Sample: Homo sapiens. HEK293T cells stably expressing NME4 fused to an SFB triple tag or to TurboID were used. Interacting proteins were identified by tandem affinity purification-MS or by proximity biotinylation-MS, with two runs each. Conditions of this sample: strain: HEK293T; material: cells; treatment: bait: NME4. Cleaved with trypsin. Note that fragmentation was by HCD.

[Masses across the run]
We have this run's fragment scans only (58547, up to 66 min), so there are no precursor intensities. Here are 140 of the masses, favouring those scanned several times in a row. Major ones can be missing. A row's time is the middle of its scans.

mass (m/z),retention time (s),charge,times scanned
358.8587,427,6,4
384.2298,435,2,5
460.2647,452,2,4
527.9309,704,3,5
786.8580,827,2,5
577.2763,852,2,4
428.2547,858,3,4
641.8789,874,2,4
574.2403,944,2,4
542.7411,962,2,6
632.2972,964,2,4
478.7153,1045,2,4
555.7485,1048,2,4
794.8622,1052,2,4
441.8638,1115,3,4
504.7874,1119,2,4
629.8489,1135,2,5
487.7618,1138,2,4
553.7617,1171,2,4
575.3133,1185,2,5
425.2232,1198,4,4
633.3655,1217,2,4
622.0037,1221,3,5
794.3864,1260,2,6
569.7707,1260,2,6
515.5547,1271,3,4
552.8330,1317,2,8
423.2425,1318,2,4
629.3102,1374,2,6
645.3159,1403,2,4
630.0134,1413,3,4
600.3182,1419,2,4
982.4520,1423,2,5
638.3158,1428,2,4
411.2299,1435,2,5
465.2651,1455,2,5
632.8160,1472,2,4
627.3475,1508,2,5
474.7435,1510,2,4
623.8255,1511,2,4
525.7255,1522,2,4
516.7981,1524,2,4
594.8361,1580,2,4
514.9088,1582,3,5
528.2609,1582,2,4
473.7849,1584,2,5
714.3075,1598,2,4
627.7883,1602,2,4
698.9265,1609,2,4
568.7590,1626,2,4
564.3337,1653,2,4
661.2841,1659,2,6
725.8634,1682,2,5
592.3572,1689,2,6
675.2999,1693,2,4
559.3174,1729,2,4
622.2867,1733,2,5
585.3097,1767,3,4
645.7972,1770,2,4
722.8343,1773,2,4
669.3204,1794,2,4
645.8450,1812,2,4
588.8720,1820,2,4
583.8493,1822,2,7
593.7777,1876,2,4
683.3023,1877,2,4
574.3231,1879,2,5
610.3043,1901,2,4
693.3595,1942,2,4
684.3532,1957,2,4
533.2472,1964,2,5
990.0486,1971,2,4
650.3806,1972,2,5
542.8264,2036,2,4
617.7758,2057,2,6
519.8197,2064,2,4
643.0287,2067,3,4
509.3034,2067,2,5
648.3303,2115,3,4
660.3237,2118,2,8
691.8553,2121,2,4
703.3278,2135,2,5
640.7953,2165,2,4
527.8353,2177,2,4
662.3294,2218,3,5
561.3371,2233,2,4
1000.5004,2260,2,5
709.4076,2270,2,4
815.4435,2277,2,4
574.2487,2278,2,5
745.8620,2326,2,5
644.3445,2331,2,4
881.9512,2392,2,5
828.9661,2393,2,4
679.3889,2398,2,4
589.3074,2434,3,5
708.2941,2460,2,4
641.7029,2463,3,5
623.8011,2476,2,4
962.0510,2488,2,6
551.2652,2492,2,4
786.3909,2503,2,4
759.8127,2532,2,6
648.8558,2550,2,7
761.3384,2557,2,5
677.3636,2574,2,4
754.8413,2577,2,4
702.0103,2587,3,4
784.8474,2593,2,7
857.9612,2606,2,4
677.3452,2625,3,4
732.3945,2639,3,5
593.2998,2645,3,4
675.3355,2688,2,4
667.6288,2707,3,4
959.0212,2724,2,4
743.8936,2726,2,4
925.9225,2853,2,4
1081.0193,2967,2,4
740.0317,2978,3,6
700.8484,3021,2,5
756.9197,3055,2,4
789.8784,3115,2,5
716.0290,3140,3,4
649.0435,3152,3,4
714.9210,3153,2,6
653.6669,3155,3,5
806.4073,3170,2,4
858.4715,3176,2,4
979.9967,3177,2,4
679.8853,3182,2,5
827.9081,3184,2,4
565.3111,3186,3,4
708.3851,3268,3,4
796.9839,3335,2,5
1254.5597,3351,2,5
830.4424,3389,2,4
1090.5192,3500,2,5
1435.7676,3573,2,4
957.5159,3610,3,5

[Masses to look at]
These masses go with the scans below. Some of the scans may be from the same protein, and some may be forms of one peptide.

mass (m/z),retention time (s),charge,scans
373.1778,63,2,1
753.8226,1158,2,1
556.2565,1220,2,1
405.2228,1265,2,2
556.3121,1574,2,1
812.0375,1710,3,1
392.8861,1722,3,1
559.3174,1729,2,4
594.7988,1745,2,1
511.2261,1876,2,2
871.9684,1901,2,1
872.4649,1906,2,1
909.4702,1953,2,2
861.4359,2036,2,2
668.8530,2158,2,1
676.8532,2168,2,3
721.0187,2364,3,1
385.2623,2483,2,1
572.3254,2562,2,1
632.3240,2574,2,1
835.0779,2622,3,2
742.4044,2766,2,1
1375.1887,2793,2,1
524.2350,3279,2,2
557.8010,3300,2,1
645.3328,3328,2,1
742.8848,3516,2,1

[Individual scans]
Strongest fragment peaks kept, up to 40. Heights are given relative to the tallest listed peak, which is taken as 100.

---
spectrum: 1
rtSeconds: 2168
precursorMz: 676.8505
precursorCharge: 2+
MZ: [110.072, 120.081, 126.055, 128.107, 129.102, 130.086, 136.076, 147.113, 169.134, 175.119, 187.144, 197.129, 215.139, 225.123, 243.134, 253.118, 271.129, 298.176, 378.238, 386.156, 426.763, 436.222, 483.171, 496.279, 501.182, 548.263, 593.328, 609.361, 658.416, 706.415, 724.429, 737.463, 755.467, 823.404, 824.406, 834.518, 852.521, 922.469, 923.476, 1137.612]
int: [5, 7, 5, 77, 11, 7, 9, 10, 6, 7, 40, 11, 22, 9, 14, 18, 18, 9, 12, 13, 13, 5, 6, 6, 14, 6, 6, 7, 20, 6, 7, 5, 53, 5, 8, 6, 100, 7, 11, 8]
Proposed peptides:
  [+42.0106]-LDDDPPPSTLLK - very likely
Annotation: 128.107 a1+, 129.102 y1-H2O+, 130.086 y1-NH3+, 147.113 y1+, 187.144 internal-TL-CO, 197.129 internal-TL-H2O, 215.139 internal-TL, 243.134 a2+, 253.118 b2-H2O+, 271.129 b2+, 378.238 y7++, 386.156 b3+, 426.763 y8++, 483.171 b4-H2O+, 496.279 internal-PPSTL, 501.182 b4+, 593.328 internal-PPPSTL, 609.361 internal-PPSTLL, 658.416 y6+, 737.463 y7-H2O+, 755.467 y7+, 852.521 y8+

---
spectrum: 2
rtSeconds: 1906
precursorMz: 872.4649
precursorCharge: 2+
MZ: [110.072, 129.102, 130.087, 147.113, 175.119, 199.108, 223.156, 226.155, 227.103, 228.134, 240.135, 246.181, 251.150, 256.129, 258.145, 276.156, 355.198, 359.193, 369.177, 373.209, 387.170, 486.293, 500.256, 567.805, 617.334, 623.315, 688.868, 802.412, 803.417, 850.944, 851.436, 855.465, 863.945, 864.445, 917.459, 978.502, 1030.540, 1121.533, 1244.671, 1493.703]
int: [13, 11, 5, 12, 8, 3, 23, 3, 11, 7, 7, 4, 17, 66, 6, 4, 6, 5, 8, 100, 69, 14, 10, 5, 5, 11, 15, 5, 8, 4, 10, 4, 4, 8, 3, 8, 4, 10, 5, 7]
Proposed peptides:
  EKEITIIN[+0.9840]PAQFPDK - likely
Annotation: 129.102 y1-H2O+, 130.087 y1-NH3+, 147.113 y1+, 240.135 b2-H2O+, 258.145 b2+, 359.193 y3+, 369.177 b3-H2O+, 802.412 y7+, 863.945 precursor-NH3++

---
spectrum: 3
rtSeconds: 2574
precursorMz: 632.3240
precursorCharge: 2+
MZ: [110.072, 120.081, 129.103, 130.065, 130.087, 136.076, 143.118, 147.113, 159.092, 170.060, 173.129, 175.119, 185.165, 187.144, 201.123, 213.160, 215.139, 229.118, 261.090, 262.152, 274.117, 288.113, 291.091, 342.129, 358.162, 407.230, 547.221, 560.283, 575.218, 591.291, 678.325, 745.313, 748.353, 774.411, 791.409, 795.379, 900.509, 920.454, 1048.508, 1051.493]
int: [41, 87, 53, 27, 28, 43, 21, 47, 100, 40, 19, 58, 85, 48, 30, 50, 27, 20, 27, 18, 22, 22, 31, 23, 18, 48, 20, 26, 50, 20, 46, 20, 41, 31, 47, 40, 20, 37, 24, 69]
Proposed peptides:
  LVMELSGEMVR - near certain
Annotation: 175.119 y1+, 185.165 a2+, 213.160 b2+, 591.291 y5+, 678.325 y6+, 791.409 y7+, 920.454 y8+, 1051.493 y9+

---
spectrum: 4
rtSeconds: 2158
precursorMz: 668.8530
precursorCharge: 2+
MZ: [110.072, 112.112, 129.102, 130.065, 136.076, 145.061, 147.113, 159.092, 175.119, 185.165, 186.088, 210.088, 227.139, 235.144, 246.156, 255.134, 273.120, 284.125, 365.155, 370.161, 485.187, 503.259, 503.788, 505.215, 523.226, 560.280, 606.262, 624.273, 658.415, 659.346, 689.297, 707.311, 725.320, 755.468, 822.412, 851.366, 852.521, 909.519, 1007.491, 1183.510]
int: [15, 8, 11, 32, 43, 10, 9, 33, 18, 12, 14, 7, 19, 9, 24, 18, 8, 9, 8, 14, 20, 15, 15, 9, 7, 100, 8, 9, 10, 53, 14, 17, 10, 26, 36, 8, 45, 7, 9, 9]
Relative to scan 1, this peptide measures about 16.00 Da lighter. Shared peaks include scan 1's y1+, y6+, y7+ and y8+. Shifted by that mass: scan 1's b2+ to 255.134, b3+ to 370.161, b4+ to 485.187.
Proposed peptides:
  [+26.0157]-LDDDPPPSTLLK - very likely
Annotation: 112.112 a1+, 129.102 y1-H2O+, 147.113 y1+, 227.139 a2+, 255.134 b2+, 370.161 b3+, 485.187 b4+, 658.415 y6+, 755.468 y7+, 852.521 y8+

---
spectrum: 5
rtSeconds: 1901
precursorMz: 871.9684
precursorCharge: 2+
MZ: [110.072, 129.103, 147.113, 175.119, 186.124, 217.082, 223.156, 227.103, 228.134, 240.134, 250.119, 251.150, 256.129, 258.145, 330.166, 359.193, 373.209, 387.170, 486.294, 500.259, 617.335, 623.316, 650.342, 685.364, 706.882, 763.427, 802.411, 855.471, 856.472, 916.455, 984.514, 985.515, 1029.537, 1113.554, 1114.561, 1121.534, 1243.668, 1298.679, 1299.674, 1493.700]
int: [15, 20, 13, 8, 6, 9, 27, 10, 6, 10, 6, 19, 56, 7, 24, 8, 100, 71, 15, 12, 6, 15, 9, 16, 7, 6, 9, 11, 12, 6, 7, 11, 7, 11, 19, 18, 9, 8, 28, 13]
Proposed peptides:
  EKEITIINPAQFPDK - very likely
Annotation: 129.103 y1-H2O+, 147.113 y1+, 240.134 b2-H2O+, 258.145 b2+, 359.193 y3+, 802.411 y7+, 916.455 y8+, 1029.537 y9+, 1243.668 y11+

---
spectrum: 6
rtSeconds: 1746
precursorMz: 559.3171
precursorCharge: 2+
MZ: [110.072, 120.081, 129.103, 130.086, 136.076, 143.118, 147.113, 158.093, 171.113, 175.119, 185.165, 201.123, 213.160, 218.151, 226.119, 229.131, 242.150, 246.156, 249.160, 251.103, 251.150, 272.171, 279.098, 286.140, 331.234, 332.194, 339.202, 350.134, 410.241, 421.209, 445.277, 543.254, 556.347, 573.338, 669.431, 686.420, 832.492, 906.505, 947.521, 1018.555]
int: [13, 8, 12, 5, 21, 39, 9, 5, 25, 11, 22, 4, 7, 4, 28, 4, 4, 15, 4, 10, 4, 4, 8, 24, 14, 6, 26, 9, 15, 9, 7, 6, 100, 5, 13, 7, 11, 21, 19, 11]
Proposed peptides:
  VADYIPQLAK - near certain
Annotation: 129.103 y1-H2O+, 130.086 y1-NH3+, 136.076 immonium Y, 143.118 a2+, 147.113 y1+, 171.113 b2+, 201.123 y2-NH3+, 218.151 y2+, 226.119 internal-PQ, 242.150 internal-QL, 251.103 internal-DY-CO, 279.098 internal-DY, 286.140 b3+, 331.234 y3+, 339.202 internal-IPQ, 350.134 internal-ADY, 410.241 internal-PQLA, 556.347 y5+, 669.431 y6+, 832.492 y7+, 947.521 y8+, 1018.555 y9+
Probable second peptide in the scan: VLGYIQLGQK (2+, m/z 559.84): 213.160 b2+, 332.194 y3+, 445.277 y4+, 573.338 y5+, 686.420 y6+, 906.505 y8+

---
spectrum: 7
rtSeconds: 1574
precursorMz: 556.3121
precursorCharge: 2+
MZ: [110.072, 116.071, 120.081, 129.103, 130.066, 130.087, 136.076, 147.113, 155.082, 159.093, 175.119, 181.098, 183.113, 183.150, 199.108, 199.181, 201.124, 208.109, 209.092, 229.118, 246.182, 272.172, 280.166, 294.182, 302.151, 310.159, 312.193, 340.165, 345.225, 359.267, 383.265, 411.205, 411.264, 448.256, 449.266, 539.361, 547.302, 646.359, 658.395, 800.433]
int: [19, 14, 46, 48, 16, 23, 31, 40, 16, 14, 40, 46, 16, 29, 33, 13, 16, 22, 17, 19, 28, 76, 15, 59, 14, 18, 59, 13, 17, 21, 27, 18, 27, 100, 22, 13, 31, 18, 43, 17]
Proposed peptides:
  QPVEPLPGFK - very likely
Annotation: 120.081 immonium F, 129.103 y1-H2O+, 130.087 y1-NH3+, 147.113 y1+, 208.109 b2-H2O+, 209.092 b2-NH3+, 294.182 y2+, 302.151 internal-PGF, 448.256 y4+, 547.302 precursor-H2O++, 646.359 b6-H2O+, 658.395 y6+, 800.433 b8-H2O+

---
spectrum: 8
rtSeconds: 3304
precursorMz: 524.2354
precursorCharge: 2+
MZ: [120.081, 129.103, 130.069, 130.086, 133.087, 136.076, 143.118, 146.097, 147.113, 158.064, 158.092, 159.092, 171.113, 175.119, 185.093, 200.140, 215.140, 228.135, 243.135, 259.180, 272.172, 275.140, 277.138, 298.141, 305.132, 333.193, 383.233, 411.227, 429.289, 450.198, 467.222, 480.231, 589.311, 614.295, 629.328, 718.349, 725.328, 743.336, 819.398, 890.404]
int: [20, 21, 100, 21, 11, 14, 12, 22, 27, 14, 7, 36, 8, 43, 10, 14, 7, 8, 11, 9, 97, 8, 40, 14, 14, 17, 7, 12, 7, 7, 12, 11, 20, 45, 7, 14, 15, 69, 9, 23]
Proposed peptides:
  [+26.0157]-MFEFYER - very likely
Annotation: 120.081 immonium F, 130.069 a1+, 136.076 immonium Y, 158.064 b1+, 158.092 y1-NH3+, 175.119 y1+, 277.138 a2+, 305.132 b2+, 450.198 y3-NH3+, 467.222 y3+, 614.295 y4+, 725.328 y5-H2O+, 743.336 y5+, 890.404 y6+

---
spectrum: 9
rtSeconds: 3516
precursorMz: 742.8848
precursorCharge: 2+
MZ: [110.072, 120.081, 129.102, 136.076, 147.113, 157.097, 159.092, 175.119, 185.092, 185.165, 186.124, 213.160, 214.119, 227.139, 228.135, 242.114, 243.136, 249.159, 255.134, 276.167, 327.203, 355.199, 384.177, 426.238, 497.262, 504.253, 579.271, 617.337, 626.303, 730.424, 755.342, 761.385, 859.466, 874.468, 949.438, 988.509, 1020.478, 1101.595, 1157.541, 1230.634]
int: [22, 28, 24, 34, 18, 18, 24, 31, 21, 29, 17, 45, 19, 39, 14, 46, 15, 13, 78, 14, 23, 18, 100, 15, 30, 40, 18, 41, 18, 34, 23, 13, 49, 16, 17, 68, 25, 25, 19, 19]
Proposed peptides:
  [+26.0157]-LDELEELLTNNR - very likely
Annotation: 175.119 y1+, 227.139 a2+, 243.136 internal-EL, 255.134 b2+, 384.177 b3+, 497.262 b4+, 504.253 y4+, 617.337 y5+, 626.303 b5+, 730.424 y6+, 755.342 b6+, 859.466 y7+, 988.509 y8+, 1101.595 y9+, 1230.634 y10+

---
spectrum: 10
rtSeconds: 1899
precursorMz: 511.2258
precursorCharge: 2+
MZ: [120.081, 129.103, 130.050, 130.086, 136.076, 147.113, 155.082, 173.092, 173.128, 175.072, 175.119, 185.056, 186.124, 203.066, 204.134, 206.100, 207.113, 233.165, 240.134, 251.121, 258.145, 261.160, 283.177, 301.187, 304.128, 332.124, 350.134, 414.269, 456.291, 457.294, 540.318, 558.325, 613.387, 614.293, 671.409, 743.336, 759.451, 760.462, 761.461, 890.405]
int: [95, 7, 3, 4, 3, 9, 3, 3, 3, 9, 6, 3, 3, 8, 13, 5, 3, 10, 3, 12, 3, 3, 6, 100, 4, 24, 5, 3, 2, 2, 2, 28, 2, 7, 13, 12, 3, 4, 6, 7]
Compared with scan 8, the neutral mass is about 26.02 Da lighter. Recurring here: scan 8's y1+, y4+, y5+ and y6+.
Proposed peptides:
  MFEFYER - near certain
Annotation: 120.081 immonium F, 136.076 immonium Y, 175.119 y1+, 251.121 a2+, 614.293 y4+, 743.336 y5+, 890.405 y6+
Probable second peptide in the scan: DSFLGSIPGK (2+, m/z 510.77): 147.113 y1+, 203.066 b2+, 204.134 y2+, 301.187 y3+, 350.134 b3+, 414.269 y4+, 558.325 y6+, 671.409 y7+

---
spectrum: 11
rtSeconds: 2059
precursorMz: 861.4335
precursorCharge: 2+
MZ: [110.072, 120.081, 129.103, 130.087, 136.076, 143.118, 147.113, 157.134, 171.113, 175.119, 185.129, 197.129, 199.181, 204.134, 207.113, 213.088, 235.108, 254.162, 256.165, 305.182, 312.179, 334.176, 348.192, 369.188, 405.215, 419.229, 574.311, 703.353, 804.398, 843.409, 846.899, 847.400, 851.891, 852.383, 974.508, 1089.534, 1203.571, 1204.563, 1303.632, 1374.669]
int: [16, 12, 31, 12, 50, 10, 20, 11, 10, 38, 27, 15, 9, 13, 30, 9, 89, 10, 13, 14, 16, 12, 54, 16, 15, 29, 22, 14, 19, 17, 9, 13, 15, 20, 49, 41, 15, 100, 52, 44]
Proposed peptides:
  YAIAVN[+0.9840]DLGTEYVHR - near certain
Annotation: 110.072 immonium H, 136.076 immonium Y, 143.118 internal-AV-CO, 157.134 internal-AI-CO, 171.113 internal-AV, 175.119 y1+, 185.129 internal-AI, 207.113 a2+, 235.108 b2+, 256.165 internal-AIA, 312.179 y2+, 348.192 b3+, 419.229 b4+, 574.311 y4+, 703.353 y5+, 804.398 y6+, 974.508 y8+, 1089.534 y9+, 1204.563 y10+, 1303.632 y11+, 1374.669 y12+

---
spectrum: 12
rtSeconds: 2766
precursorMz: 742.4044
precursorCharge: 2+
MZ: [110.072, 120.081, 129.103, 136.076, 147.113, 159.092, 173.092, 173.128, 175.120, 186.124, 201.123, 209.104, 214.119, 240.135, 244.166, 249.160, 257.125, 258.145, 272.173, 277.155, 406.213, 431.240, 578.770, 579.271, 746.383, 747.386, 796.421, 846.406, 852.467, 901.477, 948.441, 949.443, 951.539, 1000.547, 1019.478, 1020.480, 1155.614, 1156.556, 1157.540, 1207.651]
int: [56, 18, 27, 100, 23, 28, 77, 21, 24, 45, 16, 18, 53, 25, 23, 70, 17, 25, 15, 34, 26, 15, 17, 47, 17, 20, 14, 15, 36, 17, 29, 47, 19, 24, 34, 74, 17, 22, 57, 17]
Proposed peptides:
  LYAGQVGYLIAGMK - very likely
Annotation: 129.103 y1-H2O+, 136.076 immonium Y, 147.113 y1+, 249.160 a2+, 257.125 internal-AGQ, 277.155 b2+, 406.213 y4+, 852.467 y8+, 951.539 y9+, 1207.651 y12+
Probable second peptide in the scan: NVIHASDSVEGAQR (2+, m/z 741.87): 175.120 y1+, 214.119 b2+, 431.240 y4+, 746.383 y7+, 948.441 y9+, 1019.478 y10+

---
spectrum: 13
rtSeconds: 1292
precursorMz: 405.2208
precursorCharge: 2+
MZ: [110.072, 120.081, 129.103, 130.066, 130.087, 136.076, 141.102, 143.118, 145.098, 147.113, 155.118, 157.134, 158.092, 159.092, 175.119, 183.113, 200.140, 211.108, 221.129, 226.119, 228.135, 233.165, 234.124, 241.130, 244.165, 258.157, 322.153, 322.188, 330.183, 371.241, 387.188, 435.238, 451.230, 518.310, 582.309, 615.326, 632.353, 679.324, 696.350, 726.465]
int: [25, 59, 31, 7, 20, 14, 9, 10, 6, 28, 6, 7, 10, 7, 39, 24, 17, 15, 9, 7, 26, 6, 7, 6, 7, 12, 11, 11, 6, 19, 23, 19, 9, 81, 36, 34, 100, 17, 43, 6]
Proposed peptides:
  AGVFPYR - very likely
Annotation: 120.081 immonium F, 136.076 immonium Y, 158.092 y1-NH3+, 175.119 y1+, 200.140 a3+, 228.135 b3+, 435.238 y3+, 582.309 y4+

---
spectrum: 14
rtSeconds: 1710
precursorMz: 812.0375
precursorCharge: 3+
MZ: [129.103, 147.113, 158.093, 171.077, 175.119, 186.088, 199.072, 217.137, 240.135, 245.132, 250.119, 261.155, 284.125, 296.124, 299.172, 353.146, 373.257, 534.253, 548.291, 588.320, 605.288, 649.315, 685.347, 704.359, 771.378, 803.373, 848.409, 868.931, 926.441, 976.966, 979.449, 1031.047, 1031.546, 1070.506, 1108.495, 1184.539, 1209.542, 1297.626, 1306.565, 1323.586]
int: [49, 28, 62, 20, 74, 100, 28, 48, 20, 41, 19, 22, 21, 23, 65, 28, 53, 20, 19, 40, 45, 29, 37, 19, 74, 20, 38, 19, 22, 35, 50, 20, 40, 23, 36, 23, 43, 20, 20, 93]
Proposed peptides:
  [+26.0157]-DGPGETDAFGNSEGKELVASGENK - toss-up
Annotation: 129.103 y1-H2O+, 147.113 y1+, 171.077 a2+, 199.072 b2+, 261.155 y2+, 284.125 internal-PGE, 296.124 b3+, 353.146 b4+, 534.253 y5+, 605.288 y6+, 704.359 y7+, 868.931 y17++, 926.441 y18++, 976.966 y19++

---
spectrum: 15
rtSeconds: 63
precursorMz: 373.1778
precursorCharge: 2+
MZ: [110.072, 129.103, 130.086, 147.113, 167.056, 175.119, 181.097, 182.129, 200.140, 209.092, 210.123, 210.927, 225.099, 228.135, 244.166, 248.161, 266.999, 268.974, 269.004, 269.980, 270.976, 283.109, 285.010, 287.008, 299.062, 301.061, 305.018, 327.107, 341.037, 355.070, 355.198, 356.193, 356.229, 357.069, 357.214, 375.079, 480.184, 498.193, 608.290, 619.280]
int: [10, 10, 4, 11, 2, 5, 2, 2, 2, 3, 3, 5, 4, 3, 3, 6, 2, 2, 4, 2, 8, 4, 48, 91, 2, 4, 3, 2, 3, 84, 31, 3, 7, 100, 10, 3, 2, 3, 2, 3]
Proposed peptides:
  HSTGDTK - very likely
Annotation: 110.072 immonium H, 129.103 y1-H2O+, 130.086 y1-NH3+, 147.113 y1+, 225.099 b2+, 248.161 y2+, 480.184 b5-H2O+, 498.193 b5+, 608.290 y6+

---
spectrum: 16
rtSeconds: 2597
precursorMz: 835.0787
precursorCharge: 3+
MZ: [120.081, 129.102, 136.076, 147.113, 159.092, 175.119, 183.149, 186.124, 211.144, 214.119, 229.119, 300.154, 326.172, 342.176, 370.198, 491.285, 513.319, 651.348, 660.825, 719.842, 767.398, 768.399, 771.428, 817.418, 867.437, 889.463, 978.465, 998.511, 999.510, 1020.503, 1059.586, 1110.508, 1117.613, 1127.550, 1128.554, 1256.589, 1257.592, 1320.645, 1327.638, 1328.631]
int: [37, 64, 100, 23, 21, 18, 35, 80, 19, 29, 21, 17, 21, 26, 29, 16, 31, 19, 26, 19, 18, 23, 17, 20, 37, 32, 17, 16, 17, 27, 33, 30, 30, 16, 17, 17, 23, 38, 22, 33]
Proposed peptides:
  SAKPMVFAGMYPLDQSEYNNLK - very likely
Annotation: 120.081 immonium F, 129.102 y1-H2O+, 136.076 immonium Y, 147.113 y1+, 326.172 internal-PLD, 342.176 internal-NNL, 651.348 y5+, 660.825 y11++, 889.463 b9+, 1020.503 b10+, 1110.508 y9+, 1320.645 y11+

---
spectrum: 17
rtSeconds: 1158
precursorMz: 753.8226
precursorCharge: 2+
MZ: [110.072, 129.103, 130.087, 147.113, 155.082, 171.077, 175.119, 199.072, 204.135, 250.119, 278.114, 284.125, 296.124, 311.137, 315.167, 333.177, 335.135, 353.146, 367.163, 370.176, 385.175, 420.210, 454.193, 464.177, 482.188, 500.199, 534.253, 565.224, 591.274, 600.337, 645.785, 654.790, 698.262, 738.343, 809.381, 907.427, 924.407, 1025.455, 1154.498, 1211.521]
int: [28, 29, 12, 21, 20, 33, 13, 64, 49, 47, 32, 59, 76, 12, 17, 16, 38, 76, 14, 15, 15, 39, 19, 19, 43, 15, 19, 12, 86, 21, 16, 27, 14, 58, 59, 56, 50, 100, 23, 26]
Proposed peptides:
  [+26.0157]-DGPGETDAFGNSEGK - very likely
Annotation: 129.103 y1-H2O+, 130.087 y1-NH3+, 147.113 y1+, 155.082 internal-GP, 171.077 a2+, 199.072 b2+, 204.135 y2+, 278.114 b3-H2O+, 284.125 internal-PGE, 296.124 b3+, 315.167 y3-H2O+, 333.177 y3+, 335.135 b4-H2O+, 353.146 b4+, 385.175 internal-PGET, 420.210 y4+, 454.193 y9-NH3++, 464.177 b5-H2O+, 482.188 b5+, 500.199 internal-PGETD, 534.253 y5+, 565.224 b6-H2O+, 591.274 y6+, 645.785 y13-H2O++, 654.790 y13++, 698.262 b7+, 738.343 y7+, 809.381 y8+, 924.407 y9+, 1025.455 y10+, 1154.498 y11+, 1211.521 y12+

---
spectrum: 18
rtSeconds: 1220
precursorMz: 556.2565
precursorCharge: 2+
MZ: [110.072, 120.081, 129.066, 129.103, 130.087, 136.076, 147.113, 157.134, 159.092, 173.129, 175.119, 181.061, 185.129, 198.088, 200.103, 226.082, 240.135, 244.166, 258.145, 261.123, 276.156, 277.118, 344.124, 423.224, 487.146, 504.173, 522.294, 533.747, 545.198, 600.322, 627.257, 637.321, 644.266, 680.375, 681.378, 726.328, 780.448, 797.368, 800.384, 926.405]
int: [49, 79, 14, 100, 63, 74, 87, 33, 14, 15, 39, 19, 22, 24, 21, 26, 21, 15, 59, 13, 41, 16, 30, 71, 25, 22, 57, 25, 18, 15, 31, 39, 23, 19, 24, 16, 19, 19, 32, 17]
Proposed peptides:
  NT[-18.0106]NYDVFEK - very likely
Annotation: 120.081 immonium F, 129.103 y1-H2O+, 130.087 y1-NH3+, 136.076 immonium Y, 147.113 y1+, 181.061 b2-NH3+, 198.088 b2+, 258.145 y2-H2O+, 276.156 y2+, 277.118 internal-FE, 423.224 y3+, 522.294 y4+, 637.321 y5+, 800.384 y6+

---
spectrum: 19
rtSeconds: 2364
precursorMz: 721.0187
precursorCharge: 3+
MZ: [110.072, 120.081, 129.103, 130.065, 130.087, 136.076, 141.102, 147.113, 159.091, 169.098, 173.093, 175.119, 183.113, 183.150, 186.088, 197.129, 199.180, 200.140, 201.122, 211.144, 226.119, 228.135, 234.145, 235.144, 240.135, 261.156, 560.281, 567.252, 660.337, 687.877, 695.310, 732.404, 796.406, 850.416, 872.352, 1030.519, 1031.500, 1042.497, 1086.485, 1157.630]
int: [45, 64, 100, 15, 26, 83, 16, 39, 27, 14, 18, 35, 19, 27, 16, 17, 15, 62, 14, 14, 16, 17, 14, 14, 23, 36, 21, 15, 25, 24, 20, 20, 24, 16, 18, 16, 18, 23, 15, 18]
Proposed peptides:
  QGVNNAEKFDYVM[+15.9949]QFLNK - toss-up
Annotation: 120.081 immonium F, 129.103 y1-H2O+, 130.087 y1-NH3+, 136.076 immonium Y, 147.113 y1+, 186.088 b2+, 261.156 y2+, 567.252 b6-NH3+, 695.310 b7-H2O+, 732.404 y6-CH4SO+, 796.406 y6+, 1086.485 b10-NH3+

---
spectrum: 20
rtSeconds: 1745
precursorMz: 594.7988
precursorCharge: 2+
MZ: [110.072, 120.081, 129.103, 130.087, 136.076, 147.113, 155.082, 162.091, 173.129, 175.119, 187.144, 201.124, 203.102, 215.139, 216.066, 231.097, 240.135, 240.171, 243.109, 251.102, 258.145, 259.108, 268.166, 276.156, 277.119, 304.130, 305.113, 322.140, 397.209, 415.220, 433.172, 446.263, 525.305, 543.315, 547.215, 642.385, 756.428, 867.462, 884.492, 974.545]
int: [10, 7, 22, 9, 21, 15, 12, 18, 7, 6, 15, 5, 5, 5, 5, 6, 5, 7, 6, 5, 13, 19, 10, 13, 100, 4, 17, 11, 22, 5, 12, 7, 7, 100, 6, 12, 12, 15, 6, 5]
Proposed peptides:
  [+26.0157]-DYQNVPGIEK - very likely
Annotation: 129.103 y1-H2O+, 130.087 y1-NH3+, 136.076 immonium Y, 147.113 y1+, 155.082 internal-PG, 243.109 internal-QN, 258.145 y2-H2O+, 268.166 internal-PGI, 276.156 y2+, 277.119 a2+, 305.113 b2+, 397.209 internal-PGIE, 433.172 b3+, 446.263 y4+, 525.305 y5-H2O+, 543.315 y5+, 547.215 b4+, 642.385 y6+, 756.428 y7+, 867.462 y8-NH3+, 884.492 y8+

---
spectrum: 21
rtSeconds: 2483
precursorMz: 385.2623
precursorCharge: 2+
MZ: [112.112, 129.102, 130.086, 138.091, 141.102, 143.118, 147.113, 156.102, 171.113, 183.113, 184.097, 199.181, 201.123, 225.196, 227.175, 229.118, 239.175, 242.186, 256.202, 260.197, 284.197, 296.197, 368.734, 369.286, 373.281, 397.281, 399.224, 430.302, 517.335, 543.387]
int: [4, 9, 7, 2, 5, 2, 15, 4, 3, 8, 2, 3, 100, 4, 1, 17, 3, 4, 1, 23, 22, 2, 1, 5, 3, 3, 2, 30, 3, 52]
Proposed peptides:
  [+26.0157]-IIALSVK - toss-up
Annotation: 112.112 a1+, 129.102 y1-H2O+, 130.086 y1-NH3+, 147.113 y1+, 225.196 a2+, 517.335 y5+

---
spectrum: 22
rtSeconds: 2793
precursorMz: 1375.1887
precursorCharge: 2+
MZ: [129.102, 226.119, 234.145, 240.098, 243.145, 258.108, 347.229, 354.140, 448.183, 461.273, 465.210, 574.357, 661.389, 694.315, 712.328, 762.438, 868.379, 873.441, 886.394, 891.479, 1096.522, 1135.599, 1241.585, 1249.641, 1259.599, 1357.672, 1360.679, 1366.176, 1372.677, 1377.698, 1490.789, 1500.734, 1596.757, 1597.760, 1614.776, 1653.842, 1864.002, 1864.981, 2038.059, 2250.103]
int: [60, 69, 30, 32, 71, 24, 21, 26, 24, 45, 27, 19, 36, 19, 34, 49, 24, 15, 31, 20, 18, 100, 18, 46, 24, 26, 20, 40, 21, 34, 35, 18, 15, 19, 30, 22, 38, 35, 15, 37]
Proposed peptides:
  EQNKPDSSPLYIQNPFETSLNISK - near certain
Annotation: 129.102 y1-H2O+, 234.145 y2+, 240.098 b2-H2O+, 243.145 internal-NK, 258.108 b2+, 347.229 y3+, 354.140 b3-H2O+, 461.273 y4+, 574.357 y5+, 661.389 y6+, 694.315 b6-H2O+, 712.328 b6+, 762.438 y7+, 868.379 b8-H2O+, 886.394 b8+, 891.479 y8+, 1096.522 b10+, 1135.599 y10+, 1241.585 b11-H2O+, 1249.641 y11+, 1259.599 b11+, 1360.679 y12-NH3+, 1366.176 precursor-H2O++, 1372.677 b12+, 1377.698 y12+, 1490.789 y13+, 1500.734 b13+, 1596.757 b14-H2O+, 1597.760 b14-NH3+, 1614.776 b14+, 1653.842 y14+, 1864.002 y16+, 2038.059 y18+

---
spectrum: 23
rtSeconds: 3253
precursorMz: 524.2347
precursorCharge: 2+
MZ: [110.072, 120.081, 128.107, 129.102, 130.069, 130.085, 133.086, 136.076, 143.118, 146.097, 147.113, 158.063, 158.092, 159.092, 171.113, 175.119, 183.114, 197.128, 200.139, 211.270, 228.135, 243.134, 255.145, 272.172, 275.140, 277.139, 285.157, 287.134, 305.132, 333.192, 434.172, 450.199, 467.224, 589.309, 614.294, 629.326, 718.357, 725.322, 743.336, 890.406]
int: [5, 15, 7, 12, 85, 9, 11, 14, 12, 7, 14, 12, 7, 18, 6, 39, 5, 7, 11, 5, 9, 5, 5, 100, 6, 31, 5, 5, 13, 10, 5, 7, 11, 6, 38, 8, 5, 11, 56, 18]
The same precursor as scan 8. Recurring here: that scan's b1+, b2+, y1+, y3+, y4+, y5+ and y6+.
Proposed peptides:
  [+26.0157]-MFEFYER - very likely
Annotation: 120.081 immonium F, 130.069 a1+, 136.076 immonium Y, 158.063 b1+, 158.092 y1-NH3+, 175.119 y1+, 277.139 a2+, 287.134 y2-NH3+, 305.132 b2+, 434.172 b3+, 450.199 y3-NH3+, 467.224 y3+, 614.294 y4+, 725.322 y5-H2O+, 743.336 y5+, 890.406 y6+

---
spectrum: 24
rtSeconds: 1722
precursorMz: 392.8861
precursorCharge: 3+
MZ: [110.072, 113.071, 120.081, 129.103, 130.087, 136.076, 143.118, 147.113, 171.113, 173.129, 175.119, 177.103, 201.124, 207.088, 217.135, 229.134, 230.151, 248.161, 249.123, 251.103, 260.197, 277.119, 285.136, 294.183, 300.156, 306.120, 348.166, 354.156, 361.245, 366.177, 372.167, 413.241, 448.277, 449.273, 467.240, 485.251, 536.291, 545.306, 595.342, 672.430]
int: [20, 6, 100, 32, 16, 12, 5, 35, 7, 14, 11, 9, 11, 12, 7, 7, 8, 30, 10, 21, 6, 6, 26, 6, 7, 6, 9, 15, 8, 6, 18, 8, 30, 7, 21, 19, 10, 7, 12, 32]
Proposed peptides:
  FHSLPFSLTK - near certain
Annotation: 110.072 immonium H, 120.081 immonium F, 129.103 y1-H2O+, 130.087 y1-NH3+, 147.113 y1+, 173.129 internal-SL-CO, 201.124 internal-SL, 230.151 y2-H2O+, 248.161 y2+, 285.136 b2+, 354.156 b3-H2O+, 361.245 y3+, 372.167 b3+, 448.277 y4+, 467.240 b4-H2O+, 485.251 b4+, 595.342 y5+

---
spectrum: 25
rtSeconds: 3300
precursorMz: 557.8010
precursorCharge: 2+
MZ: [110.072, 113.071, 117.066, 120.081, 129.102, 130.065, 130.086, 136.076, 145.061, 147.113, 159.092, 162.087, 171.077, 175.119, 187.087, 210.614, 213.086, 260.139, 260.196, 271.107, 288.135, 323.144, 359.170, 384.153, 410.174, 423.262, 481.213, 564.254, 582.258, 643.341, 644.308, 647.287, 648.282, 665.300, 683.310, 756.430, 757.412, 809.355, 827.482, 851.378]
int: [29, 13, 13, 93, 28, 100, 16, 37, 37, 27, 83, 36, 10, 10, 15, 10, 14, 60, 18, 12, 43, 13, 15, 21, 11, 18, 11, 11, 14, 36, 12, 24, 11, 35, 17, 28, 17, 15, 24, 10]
Proposed peptides:
  [+26.0157]-NFAIGYYLK - likely
Annotation: 113.071 a1+, 120.081 immonium F, 129.102 y1-H2O+, 130.086 y1-NH3+, 136.076 immonium Y, 147.113 y1+, 260.139 a2+, 260.196 y2+, 271.107 b2-NH3+, 288.135 b2+, 359.170 b3+, 384.153 internal-GYY, 423.262 y3+, 643.341 y5+, 756.430 y6+, 827.482 y7+

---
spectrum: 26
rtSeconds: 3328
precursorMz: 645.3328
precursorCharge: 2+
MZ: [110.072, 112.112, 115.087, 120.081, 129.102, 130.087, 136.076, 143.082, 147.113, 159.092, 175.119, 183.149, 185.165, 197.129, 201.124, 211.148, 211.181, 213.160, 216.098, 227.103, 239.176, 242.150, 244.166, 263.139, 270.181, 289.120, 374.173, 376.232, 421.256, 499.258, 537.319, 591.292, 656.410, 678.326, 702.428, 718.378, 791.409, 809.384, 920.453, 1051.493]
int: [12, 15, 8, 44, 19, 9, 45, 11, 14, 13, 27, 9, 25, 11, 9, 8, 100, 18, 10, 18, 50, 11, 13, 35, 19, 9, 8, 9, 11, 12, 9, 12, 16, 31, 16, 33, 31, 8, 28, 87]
Against scan 3, the neutral mass is about 26.02 Da heavier. Recurring here: that scan's y1+, y5+, y6+, y7+, y8+ and y9+. Moved by the same mass: scan 3's b2+ to 239.176.
Proposed peptides:
  [+26.0157]-LVMELSGEMVR - likely
Annotation: 112.112 a1+, 175.119 y1+, 201.124 internal-LS, 211.181 a2+, 239.176 b2+, 374.173 internal-MEL, 499.258 b4+, 591.292 y5+, 678.326 y6+, 791.409 y7+, 920.453 y8+, 1051.493 y9+

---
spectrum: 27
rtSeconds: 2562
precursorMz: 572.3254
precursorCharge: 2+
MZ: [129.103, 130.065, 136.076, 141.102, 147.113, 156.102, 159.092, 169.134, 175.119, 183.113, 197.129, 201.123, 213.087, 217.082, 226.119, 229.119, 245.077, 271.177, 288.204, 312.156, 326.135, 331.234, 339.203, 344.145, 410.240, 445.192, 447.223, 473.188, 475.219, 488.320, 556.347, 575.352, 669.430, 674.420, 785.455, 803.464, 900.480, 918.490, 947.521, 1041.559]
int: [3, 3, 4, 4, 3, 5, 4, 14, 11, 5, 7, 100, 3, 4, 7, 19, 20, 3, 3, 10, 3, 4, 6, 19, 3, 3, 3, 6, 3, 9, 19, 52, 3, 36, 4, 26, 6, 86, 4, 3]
Against scan 6, the neutral mass is about 26.02 Da heavier. Recurring here: scan 6's y1+, y3+, y5+, y6+ and y8+. Shifted by that mass: that scan's b2+ to 197.129, b3+ to 312.156.
Proposed peptides:
  [+26.0157]-VADYIPQLAK - very likely
Annotation: 129.103 y1-H2O+, 136.076 immonium Y, 147.113 y1+, 169.134 a2+, 197.129 b2+, 201.123 y2-NH3+, 312.156 b3+, 331.234 y3+, 339.203 internal-IPQ, 410.240 internal-PQLA, 447.223 a4+, 475.219 b4+, 556.347 y5+, 669.430 y6+, 947.521 y8+

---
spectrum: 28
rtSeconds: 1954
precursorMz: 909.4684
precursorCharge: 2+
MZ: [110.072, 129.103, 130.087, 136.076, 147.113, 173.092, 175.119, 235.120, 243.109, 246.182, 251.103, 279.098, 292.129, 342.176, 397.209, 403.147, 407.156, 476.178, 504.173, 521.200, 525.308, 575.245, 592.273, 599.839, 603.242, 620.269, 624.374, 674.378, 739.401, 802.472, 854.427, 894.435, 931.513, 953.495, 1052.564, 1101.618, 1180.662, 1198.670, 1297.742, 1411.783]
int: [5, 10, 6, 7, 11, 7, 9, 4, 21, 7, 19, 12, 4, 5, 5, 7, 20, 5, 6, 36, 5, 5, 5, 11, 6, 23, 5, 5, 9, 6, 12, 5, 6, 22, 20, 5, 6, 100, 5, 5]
Proposed peptides:
  DYQNVPGIEKVDDVVK - near certain
Annotation: 129.103 y1-H2O+, 130.087 y1-NH3+, 136.076 immonium Y, 147.113 y1+, 243.109 internal-QN, 246.182 y2+, 251.103 a2+, 279.098 b2+, 292.129 internal-YQ, 342.176 internal-QNV, 397.209 internal-PGIE, 407.156 b3+, 504.173 b4-NH3+, 521.200 b4+, 525.308 internal-PGIEK, 592.273 a5+, 599.839 y11++, 603.242 b5-NH3+, 620.269 b5+, 624.374 internal-PGIEKV, 674.378 y6+, 802.472 y7+, 931.513 y8+, 1101.618 y10+, 1180.662 y11-H2O+, 1198.670 y11+, 1297.742 y12+, 1411.783 y13+

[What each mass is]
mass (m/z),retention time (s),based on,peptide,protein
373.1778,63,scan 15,HSTGDTK,GLS
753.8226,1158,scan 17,[+26.0157]-DGPGETDAFGNSEGK,GLS
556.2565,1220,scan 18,NT[-18.0106]NYDVFEK,MRPS15
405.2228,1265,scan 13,AGVFPYR,PRPF8
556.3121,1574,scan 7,QPVEPLPGFK,GUF1
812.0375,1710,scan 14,[+26.0157]-DGPGETDAFGNSEGKELVASGENK (only a guess),"GLS, if the peptide is right"
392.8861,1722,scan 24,FHSLPFSLTK,CYLD
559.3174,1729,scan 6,VADYIPQLAK,GLS
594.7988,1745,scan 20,[+26.0157]-DYQNVPGIEK,MRPS15
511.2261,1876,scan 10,MFEFYER,NDUFS2
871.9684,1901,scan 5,EKEITIINPAQFPDK,GUF1
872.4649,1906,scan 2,EKEITIIN[+0.9840]PAQFPDK (uncertain),"GUF1, if the peptide is right"
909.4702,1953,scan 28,DYQNVPGIEKVDDVVK,MRPS15
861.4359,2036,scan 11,YAIAVN[+0.9840]DLGTEYVHR,GLS
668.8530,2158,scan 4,[+26.0157]-LDDDPPPSTLLK,MRPS15
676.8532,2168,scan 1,[+42.0106]-LDDDPPPSTLLK,MRPS15
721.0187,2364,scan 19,QGVNNAEKFDYVM[+15.9949]QFLNK (uncertain),"GLS, if the peptide is right"
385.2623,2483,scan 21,[+26.0157]-IIALSVK (only a guess),"MRPS15, if the peptide is right"
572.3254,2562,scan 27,[+26.0157]-VADYIPQLAK,GLS
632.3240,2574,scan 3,LVMELSGEMVR,NDUFS2
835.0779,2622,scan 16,SAKPMVFAGMYPLDQSEYNNLK,GUF1
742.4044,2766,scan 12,LYAGQVGYLIAGMK,GUF1
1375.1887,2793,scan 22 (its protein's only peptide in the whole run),EQNKPDSSPLYIQNPFETSLNISK,MTPAP (rests on one peptide)
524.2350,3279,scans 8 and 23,[+26.0157]-MFEFYER,NDUFS2
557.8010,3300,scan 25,[+26.0157]-NFAIGYYLK (uncertain),"GLS, if the peptide is right"
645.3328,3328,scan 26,[+26.0157]-LVMELSGEMVR (uncertain),"NDUFS2, if the peptide is right"
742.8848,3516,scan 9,[+26.0157]-LDELEELLTNNR,NDUFS2

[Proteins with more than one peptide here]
- Scans 1, 4, 18, 20 and 28: 4 peptides of Small ribosomal subunit protein uS15m (MRPS15, P82914). These scans cover residues 63-90 and 172-180 of its 257 residues. Scan 21 may belong here too.
- Scans 3, 8, 9, 10 and 23: 3 peptides of NADH dehydrogenase [ubiquinone] iron-sulfur protein 2, mitochondrial (NDUFS2, O75306). These scans cover residues 97-107, 210-216 and 255-266 of its 463 residues. Scan 26 may belong here too.
- Scans 5, 7, 12 and 16: 4 peptides of Translation factor GUF1, mitochondrial (GUF1, Q8N442). These scans cover residues 313-326, 342-373 and 449-463 of its 669 residues. Scan 2 may belong here too.
- Scans 6, 11, 15, 17 and 27: 4 peptides of Glutaminase kidney isoform, mitochondrial (GLS, O94925). These scans cover residues 107-121, 246-255, 273-279 and 293-307 of its 669 residues. Scans 14, 19 and 25 may belong here too.